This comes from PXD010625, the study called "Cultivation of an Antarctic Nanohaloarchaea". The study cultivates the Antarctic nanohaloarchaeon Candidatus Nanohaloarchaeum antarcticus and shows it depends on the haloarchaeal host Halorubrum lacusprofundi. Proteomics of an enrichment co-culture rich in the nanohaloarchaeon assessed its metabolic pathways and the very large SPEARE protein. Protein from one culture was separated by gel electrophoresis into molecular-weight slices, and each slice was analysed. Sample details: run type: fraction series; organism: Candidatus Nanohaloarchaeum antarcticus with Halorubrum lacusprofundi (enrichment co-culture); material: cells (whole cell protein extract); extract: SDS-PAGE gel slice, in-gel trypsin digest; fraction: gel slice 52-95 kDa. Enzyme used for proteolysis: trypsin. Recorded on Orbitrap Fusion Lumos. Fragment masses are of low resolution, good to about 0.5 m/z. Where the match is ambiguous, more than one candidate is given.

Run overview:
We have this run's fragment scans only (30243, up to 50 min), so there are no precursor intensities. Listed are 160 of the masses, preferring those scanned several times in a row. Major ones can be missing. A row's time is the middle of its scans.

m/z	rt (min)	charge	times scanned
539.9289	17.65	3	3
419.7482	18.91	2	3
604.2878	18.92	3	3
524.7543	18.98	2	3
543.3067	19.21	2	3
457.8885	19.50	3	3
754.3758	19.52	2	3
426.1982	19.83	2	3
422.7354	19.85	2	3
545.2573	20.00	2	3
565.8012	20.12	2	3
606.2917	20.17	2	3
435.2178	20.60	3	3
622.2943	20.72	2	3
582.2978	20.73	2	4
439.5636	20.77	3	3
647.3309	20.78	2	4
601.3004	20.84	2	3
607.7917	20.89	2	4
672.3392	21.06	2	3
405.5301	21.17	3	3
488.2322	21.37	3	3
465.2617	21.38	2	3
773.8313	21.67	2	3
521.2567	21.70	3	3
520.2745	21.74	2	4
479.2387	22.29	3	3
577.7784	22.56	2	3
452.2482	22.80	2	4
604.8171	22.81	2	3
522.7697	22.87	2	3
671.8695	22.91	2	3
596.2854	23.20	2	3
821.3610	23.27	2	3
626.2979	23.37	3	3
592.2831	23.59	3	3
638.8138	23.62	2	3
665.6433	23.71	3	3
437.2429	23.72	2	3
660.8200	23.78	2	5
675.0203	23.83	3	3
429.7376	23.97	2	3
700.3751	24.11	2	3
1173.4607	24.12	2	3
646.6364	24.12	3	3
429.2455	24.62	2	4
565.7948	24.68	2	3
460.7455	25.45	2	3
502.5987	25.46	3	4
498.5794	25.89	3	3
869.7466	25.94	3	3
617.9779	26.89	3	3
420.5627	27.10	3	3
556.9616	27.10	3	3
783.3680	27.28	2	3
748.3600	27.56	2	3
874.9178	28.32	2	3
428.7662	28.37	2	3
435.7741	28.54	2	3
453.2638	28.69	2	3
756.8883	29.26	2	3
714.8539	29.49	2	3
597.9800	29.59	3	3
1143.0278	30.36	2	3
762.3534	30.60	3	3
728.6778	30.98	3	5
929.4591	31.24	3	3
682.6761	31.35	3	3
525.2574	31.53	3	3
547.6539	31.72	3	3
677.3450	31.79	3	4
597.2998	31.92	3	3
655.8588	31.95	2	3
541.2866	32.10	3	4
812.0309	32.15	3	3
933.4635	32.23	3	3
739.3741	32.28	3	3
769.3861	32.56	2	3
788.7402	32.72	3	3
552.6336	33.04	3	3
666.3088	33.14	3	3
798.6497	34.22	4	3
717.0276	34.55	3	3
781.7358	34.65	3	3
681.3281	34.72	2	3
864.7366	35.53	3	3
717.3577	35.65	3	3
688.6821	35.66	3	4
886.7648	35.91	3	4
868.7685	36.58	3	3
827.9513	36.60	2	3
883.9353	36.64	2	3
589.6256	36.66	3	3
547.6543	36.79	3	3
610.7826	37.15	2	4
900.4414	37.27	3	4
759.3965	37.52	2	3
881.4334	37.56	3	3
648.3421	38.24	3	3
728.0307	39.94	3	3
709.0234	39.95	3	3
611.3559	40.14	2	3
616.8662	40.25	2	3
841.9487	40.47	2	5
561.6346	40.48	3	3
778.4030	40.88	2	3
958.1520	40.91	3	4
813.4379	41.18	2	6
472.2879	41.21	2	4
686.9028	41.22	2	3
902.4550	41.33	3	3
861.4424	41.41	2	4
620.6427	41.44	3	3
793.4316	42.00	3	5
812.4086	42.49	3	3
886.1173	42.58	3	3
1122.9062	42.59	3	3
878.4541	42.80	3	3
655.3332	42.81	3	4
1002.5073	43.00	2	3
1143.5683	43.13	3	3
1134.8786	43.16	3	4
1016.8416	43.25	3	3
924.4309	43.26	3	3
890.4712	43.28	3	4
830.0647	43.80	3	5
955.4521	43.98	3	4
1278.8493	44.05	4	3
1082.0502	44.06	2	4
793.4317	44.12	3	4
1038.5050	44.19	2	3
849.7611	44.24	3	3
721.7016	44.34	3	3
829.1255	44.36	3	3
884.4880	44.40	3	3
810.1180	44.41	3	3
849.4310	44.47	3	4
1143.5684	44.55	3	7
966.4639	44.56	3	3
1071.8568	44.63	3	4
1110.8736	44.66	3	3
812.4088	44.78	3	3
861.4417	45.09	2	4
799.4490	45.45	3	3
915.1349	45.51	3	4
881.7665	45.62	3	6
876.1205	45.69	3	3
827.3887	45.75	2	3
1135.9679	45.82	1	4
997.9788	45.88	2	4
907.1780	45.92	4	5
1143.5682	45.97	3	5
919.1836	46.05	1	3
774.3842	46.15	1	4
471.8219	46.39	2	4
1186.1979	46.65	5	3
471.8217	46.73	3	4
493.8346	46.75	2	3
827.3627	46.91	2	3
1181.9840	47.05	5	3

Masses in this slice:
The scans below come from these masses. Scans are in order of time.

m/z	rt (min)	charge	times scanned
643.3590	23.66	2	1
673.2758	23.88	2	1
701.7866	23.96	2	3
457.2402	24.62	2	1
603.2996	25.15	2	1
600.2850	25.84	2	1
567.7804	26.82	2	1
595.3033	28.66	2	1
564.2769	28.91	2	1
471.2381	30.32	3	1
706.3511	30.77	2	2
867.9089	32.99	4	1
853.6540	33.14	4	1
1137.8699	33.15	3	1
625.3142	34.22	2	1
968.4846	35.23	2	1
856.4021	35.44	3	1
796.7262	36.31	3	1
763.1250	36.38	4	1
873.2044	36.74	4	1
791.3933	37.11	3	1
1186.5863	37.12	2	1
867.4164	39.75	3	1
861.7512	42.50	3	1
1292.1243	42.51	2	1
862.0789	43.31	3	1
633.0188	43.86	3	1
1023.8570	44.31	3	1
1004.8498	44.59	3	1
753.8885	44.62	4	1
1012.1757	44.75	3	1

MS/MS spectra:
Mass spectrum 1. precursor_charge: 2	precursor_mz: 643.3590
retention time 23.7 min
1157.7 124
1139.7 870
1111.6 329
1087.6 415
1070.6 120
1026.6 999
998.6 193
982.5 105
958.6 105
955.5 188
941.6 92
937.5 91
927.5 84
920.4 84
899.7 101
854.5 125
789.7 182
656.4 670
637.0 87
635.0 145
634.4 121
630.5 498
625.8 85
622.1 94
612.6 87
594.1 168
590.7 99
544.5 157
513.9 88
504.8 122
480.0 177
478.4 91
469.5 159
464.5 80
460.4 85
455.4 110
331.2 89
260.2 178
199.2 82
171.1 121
Top hit: VVEGRDPTTALK
Match confidence: very high
Other possibilities: n/a
Annotated peaks: a2 = 171.1, b2 = 199.2, y2 = 260.2, y3 = 331.2, b9++ = 478.4, y9++ = 480.0, b10++ = 513.9, y10++ = 544.5, y11++ = 594.1, y6 = 630.5, prec-H2O++ = 634.4, b6 = 656.4, b8 = 854.5, a9 = 927.5, b9-H2O = 937.5, y9-NH3 = 941.6, b9 = 955.5, y9 = 958.6, a10 = 998.6, b10 = 1026.6, y10-NH3 = 1070.6, y10 = 1087.6, a11 = 1111.6, b11 = 1139.7

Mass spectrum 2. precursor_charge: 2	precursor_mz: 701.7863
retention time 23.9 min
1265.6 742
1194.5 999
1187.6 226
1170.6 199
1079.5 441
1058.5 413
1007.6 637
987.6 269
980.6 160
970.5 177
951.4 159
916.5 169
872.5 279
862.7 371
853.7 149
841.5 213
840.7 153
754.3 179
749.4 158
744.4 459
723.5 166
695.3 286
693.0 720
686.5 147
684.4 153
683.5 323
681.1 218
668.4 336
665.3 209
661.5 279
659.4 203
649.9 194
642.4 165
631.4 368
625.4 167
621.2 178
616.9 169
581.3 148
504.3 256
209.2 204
Top hit: HADYD[Carbamidomethyl]YEYGGR
Match confidence: moderate
Other possibilities: n/a
Annotated peaks: b2 = 209.2, y5 = 581.3, b5 = 659.4, prec-H2O++ = 693.0, y6 = 744.4, y7 = 916.5, b7 = 951.4, y8 = 1079.5, y9 = 1194.5, y10 = 1265.6

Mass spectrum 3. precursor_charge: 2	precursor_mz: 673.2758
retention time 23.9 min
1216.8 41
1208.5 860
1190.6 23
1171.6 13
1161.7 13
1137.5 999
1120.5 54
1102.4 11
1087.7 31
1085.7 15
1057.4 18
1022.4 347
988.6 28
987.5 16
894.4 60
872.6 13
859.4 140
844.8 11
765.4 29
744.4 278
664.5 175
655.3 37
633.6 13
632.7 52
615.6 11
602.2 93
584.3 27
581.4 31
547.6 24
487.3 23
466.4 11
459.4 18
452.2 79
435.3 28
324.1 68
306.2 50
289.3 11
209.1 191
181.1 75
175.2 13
Top hit: HADYDYEYGGR
Match confidence: very high
Other possibilities: n/a
Annotated peaks: y1 = 175.2, a2 = 181.1, b2 = 209.1, y3 = 289.3, b3-H2O = 306.2, b3 = 324.1, y4-NH3 = 435.3, y4 = 452.2, b4 = 487.3, y5 = 581.4, b5-H2O = 584.3, b5 = 602.2, prec-H2O++ = 664.5, y6 = 744.4, b6 = 765.4, y7 = 859.4, b7 = 894.4, y8 = 1022.4, b8 = 1057.4, y9-NH3 = 1120.5, y9 = 1137.5, y10-H2O = 1190.6, y10 = 1208.5

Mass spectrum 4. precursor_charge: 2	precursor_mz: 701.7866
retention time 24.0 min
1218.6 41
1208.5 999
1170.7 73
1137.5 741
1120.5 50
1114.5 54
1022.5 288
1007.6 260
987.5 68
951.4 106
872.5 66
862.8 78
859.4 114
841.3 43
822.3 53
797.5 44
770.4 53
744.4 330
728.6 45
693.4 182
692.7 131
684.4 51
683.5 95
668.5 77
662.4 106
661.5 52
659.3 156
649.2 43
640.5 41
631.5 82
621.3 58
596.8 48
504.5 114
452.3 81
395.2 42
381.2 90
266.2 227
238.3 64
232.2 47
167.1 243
Against scan 3, this peptide measures about 57.02 Da heavier. Shared peaks include scan 3's y4, y6, y7, y8, y9 and y10. Shifted by that mass: scan 3's b2 to 266.2, b3 to 381.2, b5 to 659.3, b6 to 822.3, b7 to 951.4.
Top hit: H[Carbamidomethyl]ADYDYEYGGR
Match confidence: moderate
Other possibilities: [Carbamidomethyl]-HADYDYEYGGR (very low)
Annotated peaks under the best match: a1 = 167.1, y2 = 232.2, a2 = 238.3, b2 = 266.2, b3 = 381.2, y4 = 452.3, b5 = 659.3, prec-H2O++ = 692.7, y6 = 744.4, b6 = 822.3, y7-H2O = 841.3, y7 = 859.4, b7 = 951.4, y8 = 1022.5, b8 = 1114.5, y9-NH3 = 1120.5, y9 = 1137.5, y10 = 1208.5

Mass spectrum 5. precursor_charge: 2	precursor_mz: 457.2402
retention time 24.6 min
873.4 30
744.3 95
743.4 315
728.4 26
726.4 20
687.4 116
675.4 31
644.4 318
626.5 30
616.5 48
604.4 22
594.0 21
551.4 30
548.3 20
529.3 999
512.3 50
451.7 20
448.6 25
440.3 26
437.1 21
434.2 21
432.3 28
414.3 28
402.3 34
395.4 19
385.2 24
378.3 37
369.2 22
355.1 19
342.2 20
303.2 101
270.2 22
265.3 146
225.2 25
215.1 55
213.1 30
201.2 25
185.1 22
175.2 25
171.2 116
Top hit: GLVDPEQR
Match confidence: very high
Other possibilities: n/a
Annotated peaks: b2 = 171.2, y1 = 175.2, y4++ = 265.3, b3 = 270.2, y2 = 303.2, b4 = 385.2, y3-H2O = 414.3, y3 = 432.3, y4-NH3 = 512.3, y4 = 529.3, y5 = 644.4, y6-NH3 = 726.4, y6 = 743.4, y6 iso1 = 744.3

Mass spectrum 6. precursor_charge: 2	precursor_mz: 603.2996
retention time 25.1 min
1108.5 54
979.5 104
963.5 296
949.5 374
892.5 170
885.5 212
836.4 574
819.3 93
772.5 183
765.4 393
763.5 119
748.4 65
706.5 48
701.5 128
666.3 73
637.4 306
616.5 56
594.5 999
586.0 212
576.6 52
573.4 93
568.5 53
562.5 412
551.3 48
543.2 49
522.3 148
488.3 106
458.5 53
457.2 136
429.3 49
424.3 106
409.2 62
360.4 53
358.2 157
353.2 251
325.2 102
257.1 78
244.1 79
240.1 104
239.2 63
Top hit: QQIAQDLM[Oxidation]SR
Match confidence: very high
Other possibilities: n/a
Annotated peaks: b2-H2O = 239.2, b2-NH3 = 240.1, b2 = 257.1, b3-NH3 = 353.2, y3 = 409.2, b4-NH3 = 424.3, y4 = 522.3, b5-H2O = 551.3, prec-H2O++ = 594.5, y5 = 637.4, b6-H2O = 666.3, y6-NH3 = 748.4, y6 = 765.4, y7-NH3 = 819.3, y7 = 836.4, y8 = 949.5

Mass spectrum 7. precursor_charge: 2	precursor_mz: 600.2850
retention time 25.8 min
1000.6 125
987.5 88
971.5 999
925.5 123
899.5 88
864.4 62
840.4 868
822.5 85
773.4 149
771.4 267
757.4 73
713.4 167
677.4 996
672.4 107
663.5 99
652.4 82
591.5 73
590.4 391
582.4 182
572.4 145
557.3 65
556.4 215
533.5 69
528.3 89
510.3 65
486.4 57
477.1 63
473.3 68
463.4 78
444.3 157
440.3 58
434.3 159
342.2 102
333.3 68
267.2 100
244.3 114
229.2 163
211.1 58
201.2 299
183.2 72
Top hit: EVMYSGVTGEK
Match confidence: very high
Other possibilities: n/a
Annotated peaks: a2 = 201.2, b2-H2O = 211.1, b2 = 229.2, y5++ = 267.2, y3 = 333.3, b3-H2O = 342.2, y4 = 434.3, y9++ = 486.4, y5 = 533.5, y6-H2O = 572.4, y6 = 590.4, y7 = 677.4, y8-H2O = 822.5, y8 = 840.4, y9 = 971.5

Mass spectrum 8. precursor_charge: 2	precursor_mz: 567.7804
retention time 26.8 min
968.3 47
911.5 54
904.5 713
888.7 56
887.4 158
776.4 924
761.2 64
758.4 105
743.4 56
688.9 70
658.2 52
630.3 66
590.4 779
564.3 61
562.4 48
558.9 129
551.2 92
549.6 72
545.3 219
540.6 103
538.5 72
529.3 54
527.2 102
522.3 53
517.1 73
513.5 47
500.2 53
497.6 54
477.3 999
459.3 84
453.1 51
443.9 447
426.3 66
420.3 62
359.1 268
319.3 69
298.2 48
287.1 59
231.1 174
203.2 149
Top hit: TEQWIGTSGR
Match confidence: very high
Other possibilities: n/a
Annotated peaks: a2 = 203.2, b2 = 231.1, y3 = 319.3, b3 = 359.1, y4 = 420.3, y8-H2O++ = 443.9, y5-H2O = 459.3, y5 = 477.3, b4-H2O = 527.2, b4 = 545.3, prec-H2O++ = 558.9, y6 = 590.4, a5 = 630.3, y7-H2O = 758.4, y7 = 776.4, y8-NH3 = 887.4, y8 = 904.5

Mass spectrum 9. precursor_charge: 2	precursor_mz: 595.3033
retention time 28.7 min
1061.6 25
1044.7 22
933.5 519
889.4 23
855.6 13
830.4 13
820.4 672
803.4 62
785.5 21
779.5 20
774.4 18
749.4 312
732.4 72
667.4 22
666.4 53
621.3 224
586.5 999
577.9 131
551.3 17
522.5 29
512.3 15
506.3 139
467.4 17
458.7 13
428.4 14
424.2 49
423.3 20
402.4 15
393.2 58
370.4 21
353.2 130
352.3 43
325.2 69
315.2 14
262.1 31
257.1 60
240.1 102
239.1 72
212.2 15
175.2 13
Compared with scan 6, this peptide measures about 15.99 Da lighter. Recurring here: that scan's b2. Shifted by that mass: that scan's y3 to 393.2, y4 to 506.3, y5 to 621.3, y6 to 749.4, y7 to 820.4.
Top hit: QQIAQDLMSR
Match confidence: very high
Other possibilities: n/a
Annotated peaks: y1 = 175.2, b2-H2O = 239.1, b2-NH3 = 240.1, b2 = 257.1, y2 = 262.1, b3-H2O = 352.3, b3-NH3 = 353.2, b3 = 370.4, y3 = 393.2, b4-H2O = 423.3, b4-NH3 = 424.2, y4 = 506.3, y9-H2O++ = 522.5, b5-H2O = 551.3, prec-H2O++ = 586.5, y5 = 621.3, b6-H2O = 666.4, y6-NH3 = 732.4, y6 = 749.4, b7-H2O = 779.5, y7-NH3 = 803.4, y7 = 820.4, y8 = 933.5, y9-NH3 = 1044.7, y9 = 1061.6

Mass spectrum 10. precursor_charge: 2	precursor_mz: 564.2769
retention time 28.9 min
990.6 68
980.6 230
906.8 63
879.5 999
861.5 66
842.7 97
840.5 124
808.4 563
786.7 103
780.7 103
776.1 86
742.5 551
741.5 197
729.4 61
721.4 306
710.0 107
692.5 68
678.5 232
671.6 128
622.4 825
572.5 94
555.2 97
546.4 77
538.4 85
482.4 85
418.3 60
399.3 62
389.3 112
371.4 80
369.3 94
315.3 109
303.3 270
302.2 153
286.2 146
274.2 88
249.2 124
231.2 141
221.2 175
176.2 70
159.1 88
Top hit: FTASVGFDQR
Match confidence: very high
Other possibilities: n/a
Annotated peaks: a2 = 221.2, b2-H2O = 231.2, b2 = 249.2, y2-NH3 = 286.2, b3-H2O = 302.2, y2 = 303.3, b4-H2O = 389.3, y3 = 418.3, b6-NH3 = 546.4, prec-H2O++ = 555.2, y5 = 622.4, b7-H2O = 692.5, y6 = 721.4, y7 = 808.4, y8-H2O = 861.5, y8 = 879.5, y9 = 980.6

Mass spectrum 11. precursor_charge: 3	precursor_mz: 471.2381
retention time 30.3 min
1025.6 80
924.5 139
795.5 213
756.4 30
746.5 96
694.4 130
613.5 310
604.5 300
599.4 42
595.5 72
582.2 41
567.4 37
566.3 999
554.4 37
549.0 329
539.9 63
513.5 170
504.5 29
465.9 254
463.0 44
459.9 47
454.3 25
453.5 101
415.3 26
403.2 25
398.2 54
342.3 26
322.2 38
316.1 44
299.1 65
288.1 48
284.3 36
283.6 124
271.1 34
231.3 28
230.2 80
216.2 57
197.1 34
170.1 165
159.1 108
Top hit: WEATETKPFFR
Match confidence: very high
Other possibilities: n/a
Annotated peaks: immonium W = 159.1, y4++ = 283.6, a2 = 288.1, b2 = 316.1, y2 = 322.2, y6++ = 398.2, y7++ = 463.0, y8++ = 513.5, y9-H2O++ = 539.9, y9++ = 549.0, y4 = 566.3, y4 iso1 = 567.4, y10-H2O++ = 604.5, y10++ = 613.5, y5 = 694.4, y6 = 795.5, y7 = 924.5, y8 = 1025.6

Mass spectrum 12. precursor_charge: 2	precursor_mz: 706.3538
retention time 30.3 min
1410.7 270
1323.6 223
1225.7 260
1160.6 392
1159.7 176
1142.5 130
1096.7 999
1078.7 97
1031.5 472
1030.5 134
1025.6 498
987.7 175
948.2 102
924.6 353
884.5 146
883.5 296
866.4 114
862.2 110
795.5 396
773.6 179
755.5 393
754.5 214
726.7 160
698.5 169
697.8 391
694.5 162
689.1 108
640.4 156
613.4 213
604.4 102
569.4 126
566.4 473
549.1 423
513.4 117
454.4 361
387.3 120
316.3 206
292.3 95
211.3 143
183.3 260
Same neutral mass as scan 11, in a different charge state and at about the same time. The peaks in common include scan 11's y4, y5, y6, y7, y8, y8++, y9++ and y10++.
Top hit: WEATETKPFFR
Match confidence: very high
Other possibilities: n/a
Annotated peaks: b2 = 316.3, b3 = 387.3, y8++ = 513.4, y9++ = 549.1, y4 = 566.4, y10-H2O++ = 604.4, y10++ = 613.4, y5 = 694.5, prec-H2O++ = 697.8, y6 = 795.5, y7 = 924.6, y8 = 1025.6, y9-H2O = 1078.7, y9 = 1096.7, y10 = 1225.7

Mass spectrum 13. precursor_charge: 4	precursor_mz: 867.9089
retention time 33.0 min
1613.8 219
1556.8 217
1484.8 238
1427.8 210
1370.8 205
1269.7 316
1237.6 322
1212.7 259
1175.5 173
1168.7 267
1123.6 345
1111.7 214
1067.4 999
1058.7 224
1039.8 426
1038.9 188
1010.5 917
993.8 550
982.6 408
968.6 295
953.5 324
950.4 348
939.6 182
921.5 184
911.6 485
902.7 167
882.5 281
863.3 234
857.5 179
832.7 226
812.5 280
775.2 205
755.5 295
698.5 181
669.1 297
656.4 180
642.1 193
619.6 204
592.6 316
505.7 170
Top hit: AAHEAGDTEAGLNVFSGE[Carbamidomethyl]VENTTEAGVVETAHAK
Match confidence: very low
Other possibilities: AAHEAGDTEAGLNVFSGEVE[Carbamidomethyl]NTTEAGVVETAHAK (very low); AAHEAGDTEAGLNVFSGEVENTTE[Carbamidomethyl]AGVVETAHAK (very low); AAHEAGDTEAGLNVFSGEVENTTEAGVVETAH[Carbamidomethyl]AK (very low)
Annotated peaks under the best match: b11++ = 505.7, b13++ = 619.6, y6 = 656.4, b14++ = 669.1, y7 = 755.5, b9 = 882.5, y9 = 911.6, y17++ = 921.5, y18++ = 950.4, b10 = 953.5, y10 = 982.6, y19++ = 993.8, b11 = 1010.5, y20++ = 1067.4, y11 = 1111.7, b12 = 1123.6, y12 = 1212.7, b13 = 1237.6, y14 = 1427.8, y15 = 1556.8

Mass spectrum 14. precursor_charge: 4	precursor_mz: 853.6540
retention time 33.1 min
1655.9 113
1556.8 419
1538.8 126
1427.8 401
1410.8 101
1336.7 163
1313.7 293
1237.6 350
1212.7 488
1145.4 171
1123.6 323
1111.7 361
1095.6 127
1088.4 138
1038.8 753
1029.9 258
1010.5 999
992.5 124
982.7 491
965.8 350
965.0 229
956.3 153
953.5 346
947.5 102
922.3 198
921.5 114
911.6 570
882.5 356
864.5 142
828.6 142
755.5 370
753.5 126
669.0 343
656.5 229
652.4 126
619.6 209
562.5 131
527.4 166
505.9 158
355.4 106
Top hit: AAHEAGDTEAGLNVFSGEVENTTEAGVVETAHAK
Match confidence: very high
Other possibilities: n/a
Annotated peaks: y3 = 355.4, b11++ = 505.9, y5 = 527.4, b12++ = 562.5, b13++ = 619.6, b7 = 652.4, y6 = 656.5, b14++ = 669.0, b8 = 753.5, y7 = 755.5, y16++ = 828.6, b9-H2O = 864.5, b9 = 882.5, y9 = 911.6, y18++ = 921.5, b10 = 953.5, y19++ = 965.0, y10 = 982.7, b11-H2O = 992.5, b11 = 1010.5, y20++ = 1038.8, y21++ = 1088.4, a12 = 1095.6, y11 = 1111.7, b12 = 1123.6, y22++ = 1145.4, y12 = 1212.7, b13 = 1237.6, y13 = 1313.7, b14 = 1336.7, y14-NH3 = 1410.8, y14 = 1427.8, y15-H2O = 1538.8, y15 = 1556.8, y16 = 1655.9

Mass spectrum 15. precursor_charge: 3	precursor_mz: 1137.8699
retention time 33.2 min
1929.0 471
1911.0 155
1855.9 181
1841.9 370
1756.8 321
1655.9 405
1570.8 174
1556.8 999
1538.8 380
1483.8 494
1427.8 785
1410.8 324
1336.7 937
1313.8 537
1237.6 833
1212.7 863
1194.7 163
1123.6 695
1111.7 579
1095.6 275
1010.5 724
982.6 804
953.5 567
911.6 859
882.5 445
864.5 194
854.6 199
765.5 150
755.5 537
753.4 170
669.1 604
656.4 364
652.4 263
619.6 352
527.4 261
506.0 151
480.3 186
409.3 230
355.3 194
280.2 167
Same neutral mass as scan 14, at another charge and at about the same time. Shared peaks include that scan's y9, y10, y11, y12, y13, y14, y15 and y16.
Top hit: AAHEAGDTEAGLNVFSGEVENTTEAGVVETAHAK
Match confidence: very high
Other possibilities: n/a
Annotated peaks: b3 = 280.2, y3 = 355.3, b4 = 409.3, b5 = 480.3, b11++ = 506.0, y5 = 527.4, b13++ = 619.6, b7 = 652.4, y6 = 656.4, b14++ = 669.1, b8 = 753.4, y7 = 755.5, y8 = 854.6, b9-H2O = 864.5, b9 = 882.5, y9 = 911.6, b10 = 953.5, y10 = 982.6, b11 = 1010.5, a12 = 1095.6, y11 = 1111.7, b12 = 1123.6, y12-H2O = 1194.7, y12 = 1212.7, b13 = 1237.6, y13 = 1313.8, b14 = 1336.7, y14-NH3 = 1410.8, y14 = 1427.8, b15 = 1483.8, y15-H2O = 1538.8, y15 = 1556.8, b16 = 1570.8, y16 = 1655.9, b18 = 1756.8, y18 = 1841.9, b19 = 1855.9, y19-H2O = 1911.0, y19 = 1929.0

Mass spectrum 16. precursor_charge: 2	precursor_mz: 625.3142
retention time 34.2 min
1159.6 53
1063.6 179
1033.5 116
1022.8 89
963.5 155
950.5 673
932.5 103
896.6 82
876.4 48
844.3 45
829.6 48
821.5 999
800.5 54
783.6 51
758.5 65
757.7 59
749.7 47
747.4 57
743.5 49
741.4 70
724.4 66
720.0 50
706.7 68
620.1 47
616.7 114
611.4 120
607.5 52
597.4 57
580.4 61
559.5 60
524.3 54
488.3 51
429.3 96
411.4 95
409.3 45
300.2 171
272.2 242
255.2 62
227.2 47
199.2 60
Top hit: WLEPLSDAYR
Match confidence: very high
Other possibilities: n/a
Annotated peaks: a2 = 272.2, b2 = 300.2, y3 = 409.3, y7++ or b3-H2O = 411.4, b3 = 429.3, y4 = 524.3, y5 = 611.4, prec-H2O++ = 616.7, y6 = 724.4, y7 = 821.5, y8-H2O = 932.5, y8 = 950.5, y9 = 1063.6

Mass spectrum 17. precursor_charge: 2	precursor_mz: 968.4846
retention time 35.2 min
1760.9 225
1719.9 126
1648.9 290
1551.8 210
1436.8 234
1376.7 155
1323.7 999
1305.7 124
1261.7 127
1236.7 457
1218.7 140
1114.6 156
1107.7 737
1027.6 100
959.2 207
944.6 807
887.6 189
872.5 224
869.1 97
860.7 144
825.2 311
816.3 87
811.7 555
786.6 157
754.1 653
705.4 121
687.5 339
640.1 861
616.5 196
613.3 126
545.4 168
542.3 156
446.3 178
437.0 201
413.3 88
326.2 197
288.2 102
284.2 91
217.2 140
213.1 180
Top hit: SEAPDLSEYGTVAAVDLAK
Match confidence: very high
Other possibilities: n/a
Annotated peaks: b2 = 217.2, b3 = 288.2, y4 = 446.3, y5 = 545.4, b6 = 613.3, y6 = 616.5, y7 = 687.5, y8 = 786.6, y16++ = 825.2, y17++ = 860.7, y9 = 887.6, y10 = 944.6, y11 = 1107.7, y12-H2O = 1218.7, y12 = 1236.7, y13-H2O = 1305.7, y13 = 1323.7, y14 = 1436.8, y15 = 1551.8, y16 = 1648.9, y17 = 1719.9

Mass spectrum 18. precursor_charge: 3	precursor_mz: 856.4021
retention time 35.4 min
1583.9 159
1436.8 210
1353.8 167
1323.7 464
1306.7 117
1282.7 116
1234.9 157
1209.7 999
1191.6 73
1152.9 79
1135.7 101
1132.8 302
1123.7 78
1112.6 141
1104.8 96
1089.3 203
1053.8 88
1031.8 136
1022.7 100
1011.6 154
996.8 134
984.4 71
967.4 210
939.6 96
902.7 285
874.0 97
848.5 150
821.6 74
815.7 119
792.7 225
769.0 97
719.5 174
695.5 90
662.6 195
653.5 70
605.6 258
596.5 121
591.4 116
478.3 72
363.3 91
Top hit: VGFSDEEGYFLNPTYEKLDTSR
Match confidence: very high
Other possibilities: n/a
Annotated peaks: y3 = 363.3, y4 = 478.3, y5 = 591.4, y10++ = 605.6, y11-H2O++ = 653.5, y11++ = 662.6, y6 = 719.5, y13++ = 792.7, b8 = 821.6, y7 = 848.5, y14++ = 874.0, y15++ = 902.7, y16++ = 967.4, b9 = 984.4, y8 = 1011.6, y17-H2O++ = 1022.7, y17++ = 1031.8, y18++ = 1089.3, y9 = 1112.6, y19-H2O++ = 1123.7, y19++ = 1132.8, y10-H2O = 1191.6, y10 = 1209.7, y21++ = 1234.9, y11-NH3 = 1306.7, y11 = 1323.7, y12 = 1436.8, y13 = 1583.9

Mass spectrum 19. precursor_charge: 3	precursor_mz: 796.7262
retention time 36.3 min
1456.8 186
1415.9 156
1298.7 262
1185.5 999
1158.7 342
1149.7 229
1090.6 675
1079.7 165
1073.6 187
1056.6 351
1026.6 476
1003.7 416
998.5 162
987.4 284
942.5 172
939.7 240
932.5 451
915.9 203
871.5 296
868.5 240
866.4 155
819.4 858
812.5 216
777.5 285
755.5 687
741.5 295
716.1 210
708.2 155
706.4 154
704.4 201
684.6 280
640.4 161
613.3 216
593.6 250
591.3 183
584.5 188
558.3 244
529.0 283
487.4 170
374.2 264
Top hit: YGGHVVQAEDELSAINM[Oxidation]ALGAAR
Match confidence: very high
Other possibilities: n/a
Annotated peaks: y4 = 374.2, y5 = 487.4, b10++ = 529.0, y6 = 558.3, b11-H2O++ = 584.5, b11++ or y12-H2O++ = 593.6, b6 = 613.3, b13-H2O++ = 684.6, y20+++ = 704.4, b7 = 741.5, b8 = 812.5, y8 = 819.4, b17++ = 915.9, y9 = 932.5, b18-H2O++ = 942.5, y19++ = 987.4, y10 = 1003.7, y11-NH3 = 1073.6, y11 = 1090.6, b11 = 1185.5, b12 = 1298.7, b14 = 1456.8

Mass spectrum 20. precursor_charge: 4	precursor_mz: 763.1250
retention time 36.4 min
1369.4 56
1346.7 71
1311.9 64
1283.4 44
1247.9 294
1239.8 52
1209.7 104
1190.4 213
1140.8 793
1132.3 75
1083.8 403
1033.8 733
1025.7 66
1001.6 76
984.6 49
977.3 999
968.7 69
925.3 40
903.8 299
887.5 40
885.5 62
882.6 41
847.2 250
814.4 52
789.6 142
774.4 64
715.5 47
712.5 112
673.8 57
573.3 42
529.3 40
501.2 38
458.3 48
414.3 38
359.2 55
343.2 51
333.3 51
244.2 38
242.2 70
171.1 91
Top hit: AVAADGADVDVIFIDC[Carbamidomethyl]AHAHNLNVLDSAR
Match confidence: very high
Other possibilities: n/a
Annotated peaks: b2 = 171.1, b3 = 242.2, y3 = 333.3, y9++ = 501.2, y12++ = 673.8, y7 = 774.4, y14++ = 789.6, y15++ = 847.2, b10 = 885.5, y8 = 887.5, y16++ = 903.8, y17++ = 977.3, y9 = 1001.6, y18++ = 1033.8, y20++ = 1140.8, y21++ = 1190.4, y11 = 1209.7, y22++ = 1247.9, y23++ = 1283.4, y24++ = 1311.9, y12 = 1346.7, y25++ = 1369.4

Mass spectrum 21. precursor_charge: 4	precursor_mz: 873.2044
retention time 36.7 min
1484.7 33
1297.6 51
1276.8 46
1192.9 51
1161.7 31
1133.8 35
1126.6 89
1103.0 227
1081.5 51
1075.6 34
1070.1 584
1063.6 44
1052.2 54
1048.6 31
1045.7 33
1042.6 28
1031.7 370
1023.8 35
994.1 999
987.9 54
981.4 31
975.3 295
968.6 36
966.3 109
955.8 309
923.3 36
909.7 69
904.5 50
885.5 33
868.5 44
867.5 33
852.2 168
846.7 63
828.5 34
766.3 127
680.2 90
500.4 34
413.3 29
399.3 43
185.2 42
Top hit: LAVDLGGPGGLRPAIGDLDGDGDAEIAAVTTDGRVR
Match confidence: high
Other possibilities: n/a
Annotated peaks: b2 = 185.2, b4 = 399.3, y3-NH3 = 413.3, y13++ = 680.2, y15++ = 766.3, y17++ = 852.2, y27+++ = 904.5, y18++ = 909.7, y29+++ = 955.8, y19++ = 966.3, y20++ = 1023.8, y10 = 1045.7, y21++ = 1052.2, y34+++ = 1103.0, y35+++ = 1126.6, y24++ = 1192.9

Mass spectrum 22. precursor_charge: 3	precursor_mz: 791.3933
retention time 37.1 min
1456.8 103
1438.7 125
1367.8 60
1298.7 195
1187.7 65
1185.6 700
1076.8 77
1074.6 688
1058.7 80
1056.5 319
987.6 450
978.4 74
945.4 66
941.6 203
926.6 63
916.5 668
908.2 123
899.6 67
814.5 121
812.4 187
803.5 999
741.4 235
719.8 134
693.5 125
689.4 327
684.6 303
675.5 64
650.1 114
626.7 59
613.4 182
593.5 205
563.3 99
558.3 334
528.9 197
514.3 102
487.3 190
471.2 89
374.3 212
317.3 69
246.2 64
Compared with scan 19, this peptide measures about 16.00 Da lighter. Shared peaks include that scan's b7, b8, b11, b12, b14, y4, y5 and y6. Moved by the same mass, divided by the ion's charge: that scan's b17++ to 908.2, y8 to 803.5, y9 to 916.5, y10 to 987.6, y11 to 1074.6.
Top hit: YGGHVVQAEDELSAINMALGAAR
Match confidence: very high
Other possibilities: n/a
Annotated peaks: y2 = 246.2, y3 = 317.3, y4 = 374.3, b9++ = 471.2, y5 = 487.3, b5 = 514.3, b10++ or y11-H2O++ = 528.9, y6 = 558.3, b11++ = 593.5, b6 = 613.4, b12++ or y13-H2O++ = 650.1, b13-H2O++ = 684.6, y7 = 689.4, b13++ = 693.5, b14-H2O++ = 719.8, b7 = 741.4, y8 = 803.5, b8 = 812.4, b17++ = 908.2, y9 = 916.5, b9 = 941.6, y10 = 987.6, b10 = 1056.5, y11 = 1074.6, y21++ = 1076.8, b11 = 1185.6, y12 = 1187.7, b12 = 1298.7, b13-H2O = 1367.8, b14-H2O = 1438.7, b14 = 1456.8

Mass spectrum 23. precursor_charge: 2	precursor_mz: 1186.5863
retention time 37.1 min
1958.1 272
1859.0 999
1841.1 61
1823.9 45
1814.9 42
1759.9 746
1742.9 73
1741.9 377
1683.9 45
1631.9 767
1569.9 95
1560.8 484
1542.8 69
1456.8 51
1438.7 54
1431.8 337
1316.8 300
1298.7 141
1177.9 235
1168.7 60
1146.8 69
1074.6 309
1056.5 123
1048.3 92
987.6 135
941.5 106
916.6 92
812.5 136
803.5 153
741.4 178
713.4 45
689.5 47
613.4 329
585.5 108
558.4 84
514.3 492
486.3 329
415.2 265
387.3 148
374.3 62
The same neutral mass as scan 22, in a different charge state and at about the same time. The peaks in common include that scan's b14, y4, y6, y7, y8, y9, y10 and y11.
Top hit: YGGHVVQAEDELSAINMALGAAR
Match confidence: very high
Other possibilities: n/a
Annotated peaks: y4 = 374.3, a4 = 387.3, b4 = 415.2, a5 = 486.3, b5 = 514.3, y6 = 558.4, a6 or y12-H2O++ = 585.5, b6 = 613.4, y7 = 689.5, a7 = 713.4, b7 = 741.4, y8 = 803.5, b8 = 812.5, y9 = 916.6, b9 = 941.5, y10 = 987.6, y20++ = 1048.3, b10 = 1056.5, y11 = 1074.6, b11-NH3 = 1168.7, prec-H2O++ = 1177.9, b12 = 1298.7, y13 = 1316.8, y14 = 1431.8, b14-H2O = 1438.7, b14 = 1456.8, y15-H2O = 1542.8, y15 = 1560.8, b15 = 1569.9, y16 = 1631.9, b16 = 1683.9, y17-H2O = 1741.9, y17 = 1759.9, b17 = 1814.9, y18-H2O = 1841.1, y18 = 1859.0, y19 = 1958.1

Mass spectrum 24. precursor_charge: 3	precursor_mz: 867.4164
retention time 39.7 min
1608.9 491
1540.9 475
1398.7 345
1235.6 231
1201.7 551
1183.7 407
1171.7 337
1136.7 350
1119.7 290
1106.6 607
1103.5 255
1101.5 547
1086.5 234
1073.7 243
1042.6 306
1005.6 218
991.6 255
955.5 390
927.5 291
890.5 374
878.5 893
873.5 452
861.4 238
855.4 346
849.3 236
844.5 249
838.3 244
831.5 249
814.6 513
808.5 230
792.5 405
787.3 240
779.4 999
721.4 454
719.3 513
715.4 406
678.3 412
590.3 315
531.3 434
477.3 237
Top hit: GLGLNNSSFPDVYEDIVTM[Oxidation]GANAAK picked at isotope +1
Match confidence: high
Other possibilities: n/a
Annotated peaks: y6 = 531.3, y7 = 678.3, y8 = 779.4, y16++ = 855.4, b9-NH3 = 873.5, y9 = 878.5, b9 = 890.5, y10 = 991.6, y11 = 1106.6, b12 = 1201.7, y12 = 1235.6, y13 = 1398.7, b15 = 1608.9

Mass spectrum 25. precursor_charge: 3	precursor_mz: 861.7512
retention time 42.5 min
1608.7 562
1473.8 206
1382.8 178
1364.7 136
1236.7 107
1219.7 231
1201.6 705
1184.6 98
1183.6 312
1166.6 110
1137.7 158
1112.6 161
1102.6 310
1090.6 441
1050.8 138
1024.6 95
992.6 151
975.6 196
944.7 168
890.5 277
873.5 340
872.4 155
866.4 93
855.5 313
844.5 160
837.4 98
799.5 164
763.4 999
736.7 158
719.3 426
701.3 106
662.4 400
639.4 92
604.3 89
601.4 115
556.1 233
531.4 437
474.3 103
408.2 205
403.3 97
Top hit: GLGLNNSSFPDVYEDIVTMGANAAK
Match confidence: high
Other possibilities: n/a
Annotated peaks: y4 = 403.3, y5 = 474.3, y6 = 531.4, b12++ or y12-H2O++ = 601.4, b7-NH3 = 639.4, y7 = 662.4, y8 = 763.4, y9-H2O = 844.5, b9-H2O = 872.4, b9-NH3 = 873.5, b9 = 890.5, y10 = 975.6, y11 = 1090.6, b11 = 1102.6, b23++ = 1183.6, b12 = 1201.6, y12 = 1219.7, b13 = 1364.7, y13 = 1382.8, b15 = 1608.7

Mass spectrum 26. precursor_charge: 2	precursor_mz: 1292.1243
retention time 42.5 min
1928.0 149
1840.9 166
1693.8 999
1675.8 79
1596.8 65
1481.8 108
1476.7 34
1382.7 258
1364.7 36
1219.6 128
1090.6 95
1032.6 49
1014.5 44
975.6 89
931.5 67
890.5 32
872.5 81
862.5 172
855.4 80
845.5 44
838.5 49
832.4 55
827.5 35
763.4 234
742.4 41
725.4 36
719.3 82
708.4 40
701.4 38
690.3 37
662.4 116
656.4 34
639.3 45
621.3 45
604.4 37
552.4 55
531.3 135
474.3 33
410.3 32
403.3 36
Same neutral mass as scan 25, in a different charge state and at about the same time. Shared peaks include scan 25's y5, y6, y7, y8, y10, y11, y12 and y13.
Top hit: GLGLNNSSFPDVYEDIVTMGANAAK
Match confidence: very high
Other possibilities: n/a
Annotated peaks: y4 = 403.3, y5 = 474.3, y6 = 531.3, b6-NH3 = 552.4, b7-NH3 = 639.3, b7 = 656.4, y7 = 662.4, b8-H2O = 725.4, y8 = 763.4, y16-H2O++ = 838.5, y9-NH3 = 845.5, y9 = 862.5, b9-H2O = 872.5, b9 = 890.5, y10 = 975.6, y11 = 1090.6, y12 = 1219.6, y13 = 1382.7, b14-NH3 = 1476.7, y14 = 1481.8, y15 = 1596.8, y16-H2O = 1675.8, y16 = 1693.8, y17 = 1840.9, y18 = 1928.0

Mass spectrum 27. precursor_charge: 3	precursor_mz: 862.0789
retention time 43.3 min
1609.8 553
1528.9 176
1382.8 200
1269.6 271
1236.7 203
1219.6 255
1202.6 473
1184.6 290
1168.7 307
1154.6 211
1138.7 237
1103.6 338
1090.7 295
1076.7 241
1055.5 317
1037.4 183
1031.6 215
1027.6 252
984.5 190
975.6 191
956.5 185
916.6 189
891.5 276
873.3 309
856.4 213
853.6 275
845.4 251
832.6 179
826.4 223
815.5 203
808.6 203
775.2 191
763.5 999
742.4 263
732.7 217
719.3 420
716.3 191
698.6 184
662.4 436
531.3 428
Top hit: GLGLN[Deamidated]NSSFPDVYEDIVTMGANAAK
Match confidence: low
Other possibilities: GLGLNN[Deamidated]SSFPDVYEDIVTMGANAAK (low)
Annotated peaks under the best match: y6 = 531.3, y7 = 662.4, y8 = 763.5, y9-NH3 = 845.4, prec-H2O+++ = 856.4, b9 = 891.5, y10 = 975.6, b19++ = 1027.6, y11 = 1090.7, b11 = 1103.6, b12 = 1202.6, y12 = 1219.6, y13 = 1382.8, b15 = 1609.8

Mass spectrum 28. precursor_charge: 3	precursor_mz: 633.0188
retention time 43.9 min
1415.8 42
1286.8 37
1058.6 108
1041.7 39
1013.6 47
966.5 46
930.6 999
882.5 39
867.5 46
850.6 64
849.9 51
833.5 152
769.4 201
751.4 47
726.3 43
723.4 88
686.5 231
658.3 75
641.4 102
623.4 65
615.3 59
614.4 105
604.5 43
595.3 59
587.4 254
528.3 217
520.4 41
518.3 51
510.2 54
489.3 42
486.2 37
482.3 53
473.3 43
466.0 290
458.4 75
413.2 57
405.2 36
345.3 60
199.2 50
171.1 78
Top hit: VVPSVEDLQPFVELIGR
Match confidence: very high
Other possibilities: n/a
Annotated peaks: a2 = 171.1, b2 = 199.2, y3 = 345.3, y4 = 458.4, y8++ = 466.0, b5 = 482.3, y5 = 587.4, y6 = 686.5, b7 = 726.3, y7 = 833.5, y15++ = 849.9, y8 = 930.6, y9-NH3 = 1041.7, y9 = 1058.6, y11 = 1286.8, y12 = 1415.8

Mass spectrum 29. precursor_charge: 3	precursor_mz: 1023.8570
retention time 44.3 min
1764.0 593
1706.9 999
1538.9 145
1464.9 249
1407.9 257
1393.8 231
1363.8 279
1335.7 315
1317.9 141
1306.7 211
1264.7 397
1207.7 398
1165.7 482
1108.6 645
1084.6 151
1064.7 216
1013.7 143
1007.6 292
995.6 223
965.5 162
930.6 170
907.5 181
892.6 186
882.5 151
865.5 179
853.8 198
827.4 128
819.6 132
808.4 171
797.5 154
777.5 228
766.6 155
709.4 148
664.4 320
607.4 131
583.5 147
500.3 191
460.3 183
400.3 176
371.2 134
Top hit: AVQTPASD[Carbamidomethyl]PQLVVPAMAEVTDDLGFAITR
Match confidence: very low
Other possibilities: AVQTPASDPQLVVPAMAEVTD[Carbamidomethyl]DLGFAITR (very low); [Carbamidomethyl]-AVQTPASDPQLVVPAMAEVTDDLGFAITR (very low)
Annotated peaks under the best match: y3-H2O = 371.2, b4 = 400.3, y4 = 460.3, b11++ = 583.5, y5 = 607.4, y6 = 664.4, b15++ = 766.6, y7 = 777.5, b8 = 827.4, y16++ = 853.8, y8 = 892.6, b9-NH3 = 907.5, y9 = 1007.6, y20-H2O++ = 1064.7, y10 = 1108.6, b11 = 1165.7, y11 = 1207.7, b12 = 1264.7, y25++ = 1335.7, b13 = 1363.8, y13 = 1407.9, y14 = 1538.9, y16 = 1706.9

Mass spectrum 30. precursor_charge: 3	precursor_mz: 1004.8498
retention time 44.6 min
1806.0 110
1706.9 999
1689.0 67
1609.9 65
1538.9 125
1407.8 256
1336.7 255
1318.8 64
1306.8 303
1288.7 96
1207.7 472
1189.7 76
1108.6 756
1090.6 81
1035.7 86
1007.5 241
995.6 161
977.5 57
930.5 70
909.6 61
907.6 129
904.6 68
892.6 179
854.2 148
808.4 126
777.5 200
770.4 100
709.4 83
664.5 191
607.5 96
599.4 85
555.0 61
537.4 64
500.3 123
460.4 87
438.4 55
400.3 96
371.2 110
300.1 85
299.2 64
Top hit: AVQTPASDPQLVVPAMAEVTDDLGFAITR
Match confidence: very high
Other possibilities: n/a
Annotated peaks: b3 = 299.2, b4 = 400.3, y4 = 460.4, y5 = 607.5, y6 = 664.5, b8 = 770.4, y7 = 777.5, y16++ = 854.2, y8 = 892.6, b10-H2O = 977.5, b10 = 995.6, y9 = 1007.5, b11-H2O or y10-H2O = 1090.6, y10 or b11 = 1108.6, y11 or b12 = 1207.7, b13-H2O = 1288.7, b13 = 1306.8, y12-H2O = 1318.8, y12 = 1336.7, y13 = 1407.8, y14 = 1538.9, y15 = 1609.9, y16-H2O = 1689.0, y16 = 1706.9, y17 or b18 = 1806.0

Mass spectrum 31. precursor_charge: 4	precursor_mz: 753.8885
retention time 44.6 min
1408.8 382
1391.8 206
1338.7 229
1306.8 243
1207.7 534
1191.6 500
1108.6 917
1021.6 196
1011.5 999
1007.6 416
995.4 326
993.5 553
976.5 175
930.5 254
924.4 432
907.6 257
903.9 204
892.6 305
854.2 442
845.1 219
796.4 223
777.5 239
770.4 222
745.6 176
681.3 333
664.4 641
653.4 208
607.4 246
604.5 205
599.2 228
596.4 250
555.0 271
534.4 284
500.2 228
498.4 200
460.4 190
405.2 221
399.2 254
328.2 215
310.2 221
Same neutral mass as scan 30, at another charge and at about the same time. Shared peaks include scan 30's b13, y4, y5, y6, y7, y8, y9 and y16++.
Top hit: AVQTPASDPQLVVPAMAEVTDDLGFAITR
Match confidence: high
Other possibilities: n/a
Annotated peaks: y4 = 460.4, b10++ = 498.4, y10++ or b11++ = 555.0, y11++ or b12++ = 604.5, y5 = 607.4, y6 = 664.4, b8 = 770.4, y7 = 777.5, y16-H2O++ = 845.1, y16++ = 854.2, y8 = 892.6, y17++ or b18++ = 903.9, b10 = 995.4, y9 = 1007.6, y10 or b11 = 1108.6, y11 or b12 = 1207.7, b13 = 1306.8

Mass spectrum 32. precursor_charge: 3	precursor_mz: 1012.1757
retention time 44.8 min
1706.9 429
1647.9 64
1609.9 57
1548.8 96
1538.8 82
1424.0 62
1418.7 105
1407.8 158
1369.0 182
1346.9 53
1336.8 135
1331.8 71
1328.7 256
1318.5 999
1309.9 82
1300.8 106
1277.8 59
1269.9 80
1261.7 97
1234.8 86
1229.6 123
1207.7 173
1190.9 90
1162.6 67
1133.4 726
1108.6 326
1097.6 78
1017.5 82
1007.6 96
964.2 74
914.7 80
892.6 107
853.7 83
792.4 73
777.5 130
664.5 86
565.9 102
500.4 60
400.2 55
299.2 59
Relative to scan 30, the neutral mass is about 21.98 Da heavier. Recurring here: scan 30's y6, y7, y8, y9, y12, y13, y14 and y16. Moved by the same mass: that scan's b8 to 792.4, b10 to 1017.5, b13 to 1328.7.
Top hit: AVQTPASDPQLVVPAMAEVTDDLGFAITR plus a sodium ion in place of a proton (+21.982 Da), site not determined
Match confidence: high
Other possibilities: n/a
Annotated peaks: b3 = 299.2, b4 = 400.2, b11++ = 565.9, y6 = 664.5, y7 = 777.5, b8 = 792.4, y8 = 892.6, b18++ = 914.7, b19++ = 964.2, y9 = 1007.6, b10 = 1017.5, y10 = 1108.6, y22++ = 1190.9, y11 = 1207.7, b12 = 1229.6, y24++ = 1269.9, a13 = 1300.8, y25++ = 1318.5, b13 = 1328.7, y12 = 1336.8, y26++ = 1369.0, y13 = 1407.8, y14 = 1538.8, y16 = 1706.9

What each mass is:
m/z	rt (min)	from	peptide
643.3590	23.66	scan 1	VVEGRDPTTALK
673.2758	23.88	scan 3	HADYDYEYGGR
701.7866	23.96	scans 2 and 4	H[Carbamidomethyl]ADYDYEYGGR (site uncertain)
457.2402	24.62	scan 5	GLVDPEQR
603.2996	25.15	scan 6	QQIAQDLM[Oxidation]SR
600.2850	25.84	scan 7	EVMYSGVTGEK
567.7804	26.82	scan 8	TEQWIGTSGR
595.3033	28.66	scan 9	QQIAQDLMSR
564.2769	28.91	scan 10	FTASVGFDQR
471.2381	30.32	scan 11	WEATETKPFFR
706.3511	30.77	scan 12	WEATETKPFFR
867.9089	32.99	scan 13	AAHEAGDTEAGLNVFSGE[Carbamidomethyl]VENTTEAGVVETAHAK (only a guess)
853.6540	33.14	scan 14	AAHEAGDTEAGLNVFSGEVENTTEAGVVETAHAK
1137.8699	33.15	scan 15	AAHEAGDTEAGLNVFSGEVENTTEAGVVETAHAK
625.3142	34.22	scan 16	WLEPLSDAYR
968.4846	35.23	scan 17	SEAPDLSEYGTVAAVDLAK
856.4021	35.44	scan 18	VGFSDEEGYFLNPTYEKLDTSR
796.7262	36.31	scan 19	YGGHVVQAEDELSAINM[Oxidation]ALGAAR
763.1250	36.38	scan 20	AVAADGADVDVIFIDC[Carbamidomethyl]AHAHNLNVLDSAR
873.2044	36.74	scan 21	LAVDLGGPGGLRPAIGDLDGDGDAEIAAVTTDGRVR
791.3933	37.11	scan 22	YGGHVVQAEDELSAINMALGAAR
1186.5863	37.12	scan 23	YGGHVVQAEDELSAINMALGAAR
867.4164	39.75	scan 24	GLGLNNSSFPDVYEDIVTM[Oxidation]GANAAK picked at isotope +1
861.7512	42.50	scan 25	GLGLNNSSFPDVYEDIVTMGANAAK
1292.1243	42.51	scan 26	GLGLNNSSFPDVYEDIVTMGANAAK
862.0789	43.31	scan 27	GLGLN[Deamidated]NSSFPDVYEDIVTMGANAAK (site uncertain)
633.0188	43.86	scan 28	VVPSVEDLQPFVELIGR
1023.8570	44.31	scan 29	AVQTPASD[Carbamidomethyl]PQLVVPAMAEVTDDLGFAITR (only a guess)
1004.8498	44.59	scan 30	AVQTPASDPQLVVPAMAEVTDDLGFAITR
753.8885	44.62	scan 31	AVQTPASDPQLVVPAMAEVTDDLGFAITR
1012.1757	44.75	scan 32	AVQTPASDPQLVVPAMAEVTDDLGFAITR with a sodium ion in place of a proton (+21.982 Da) (unlocalised)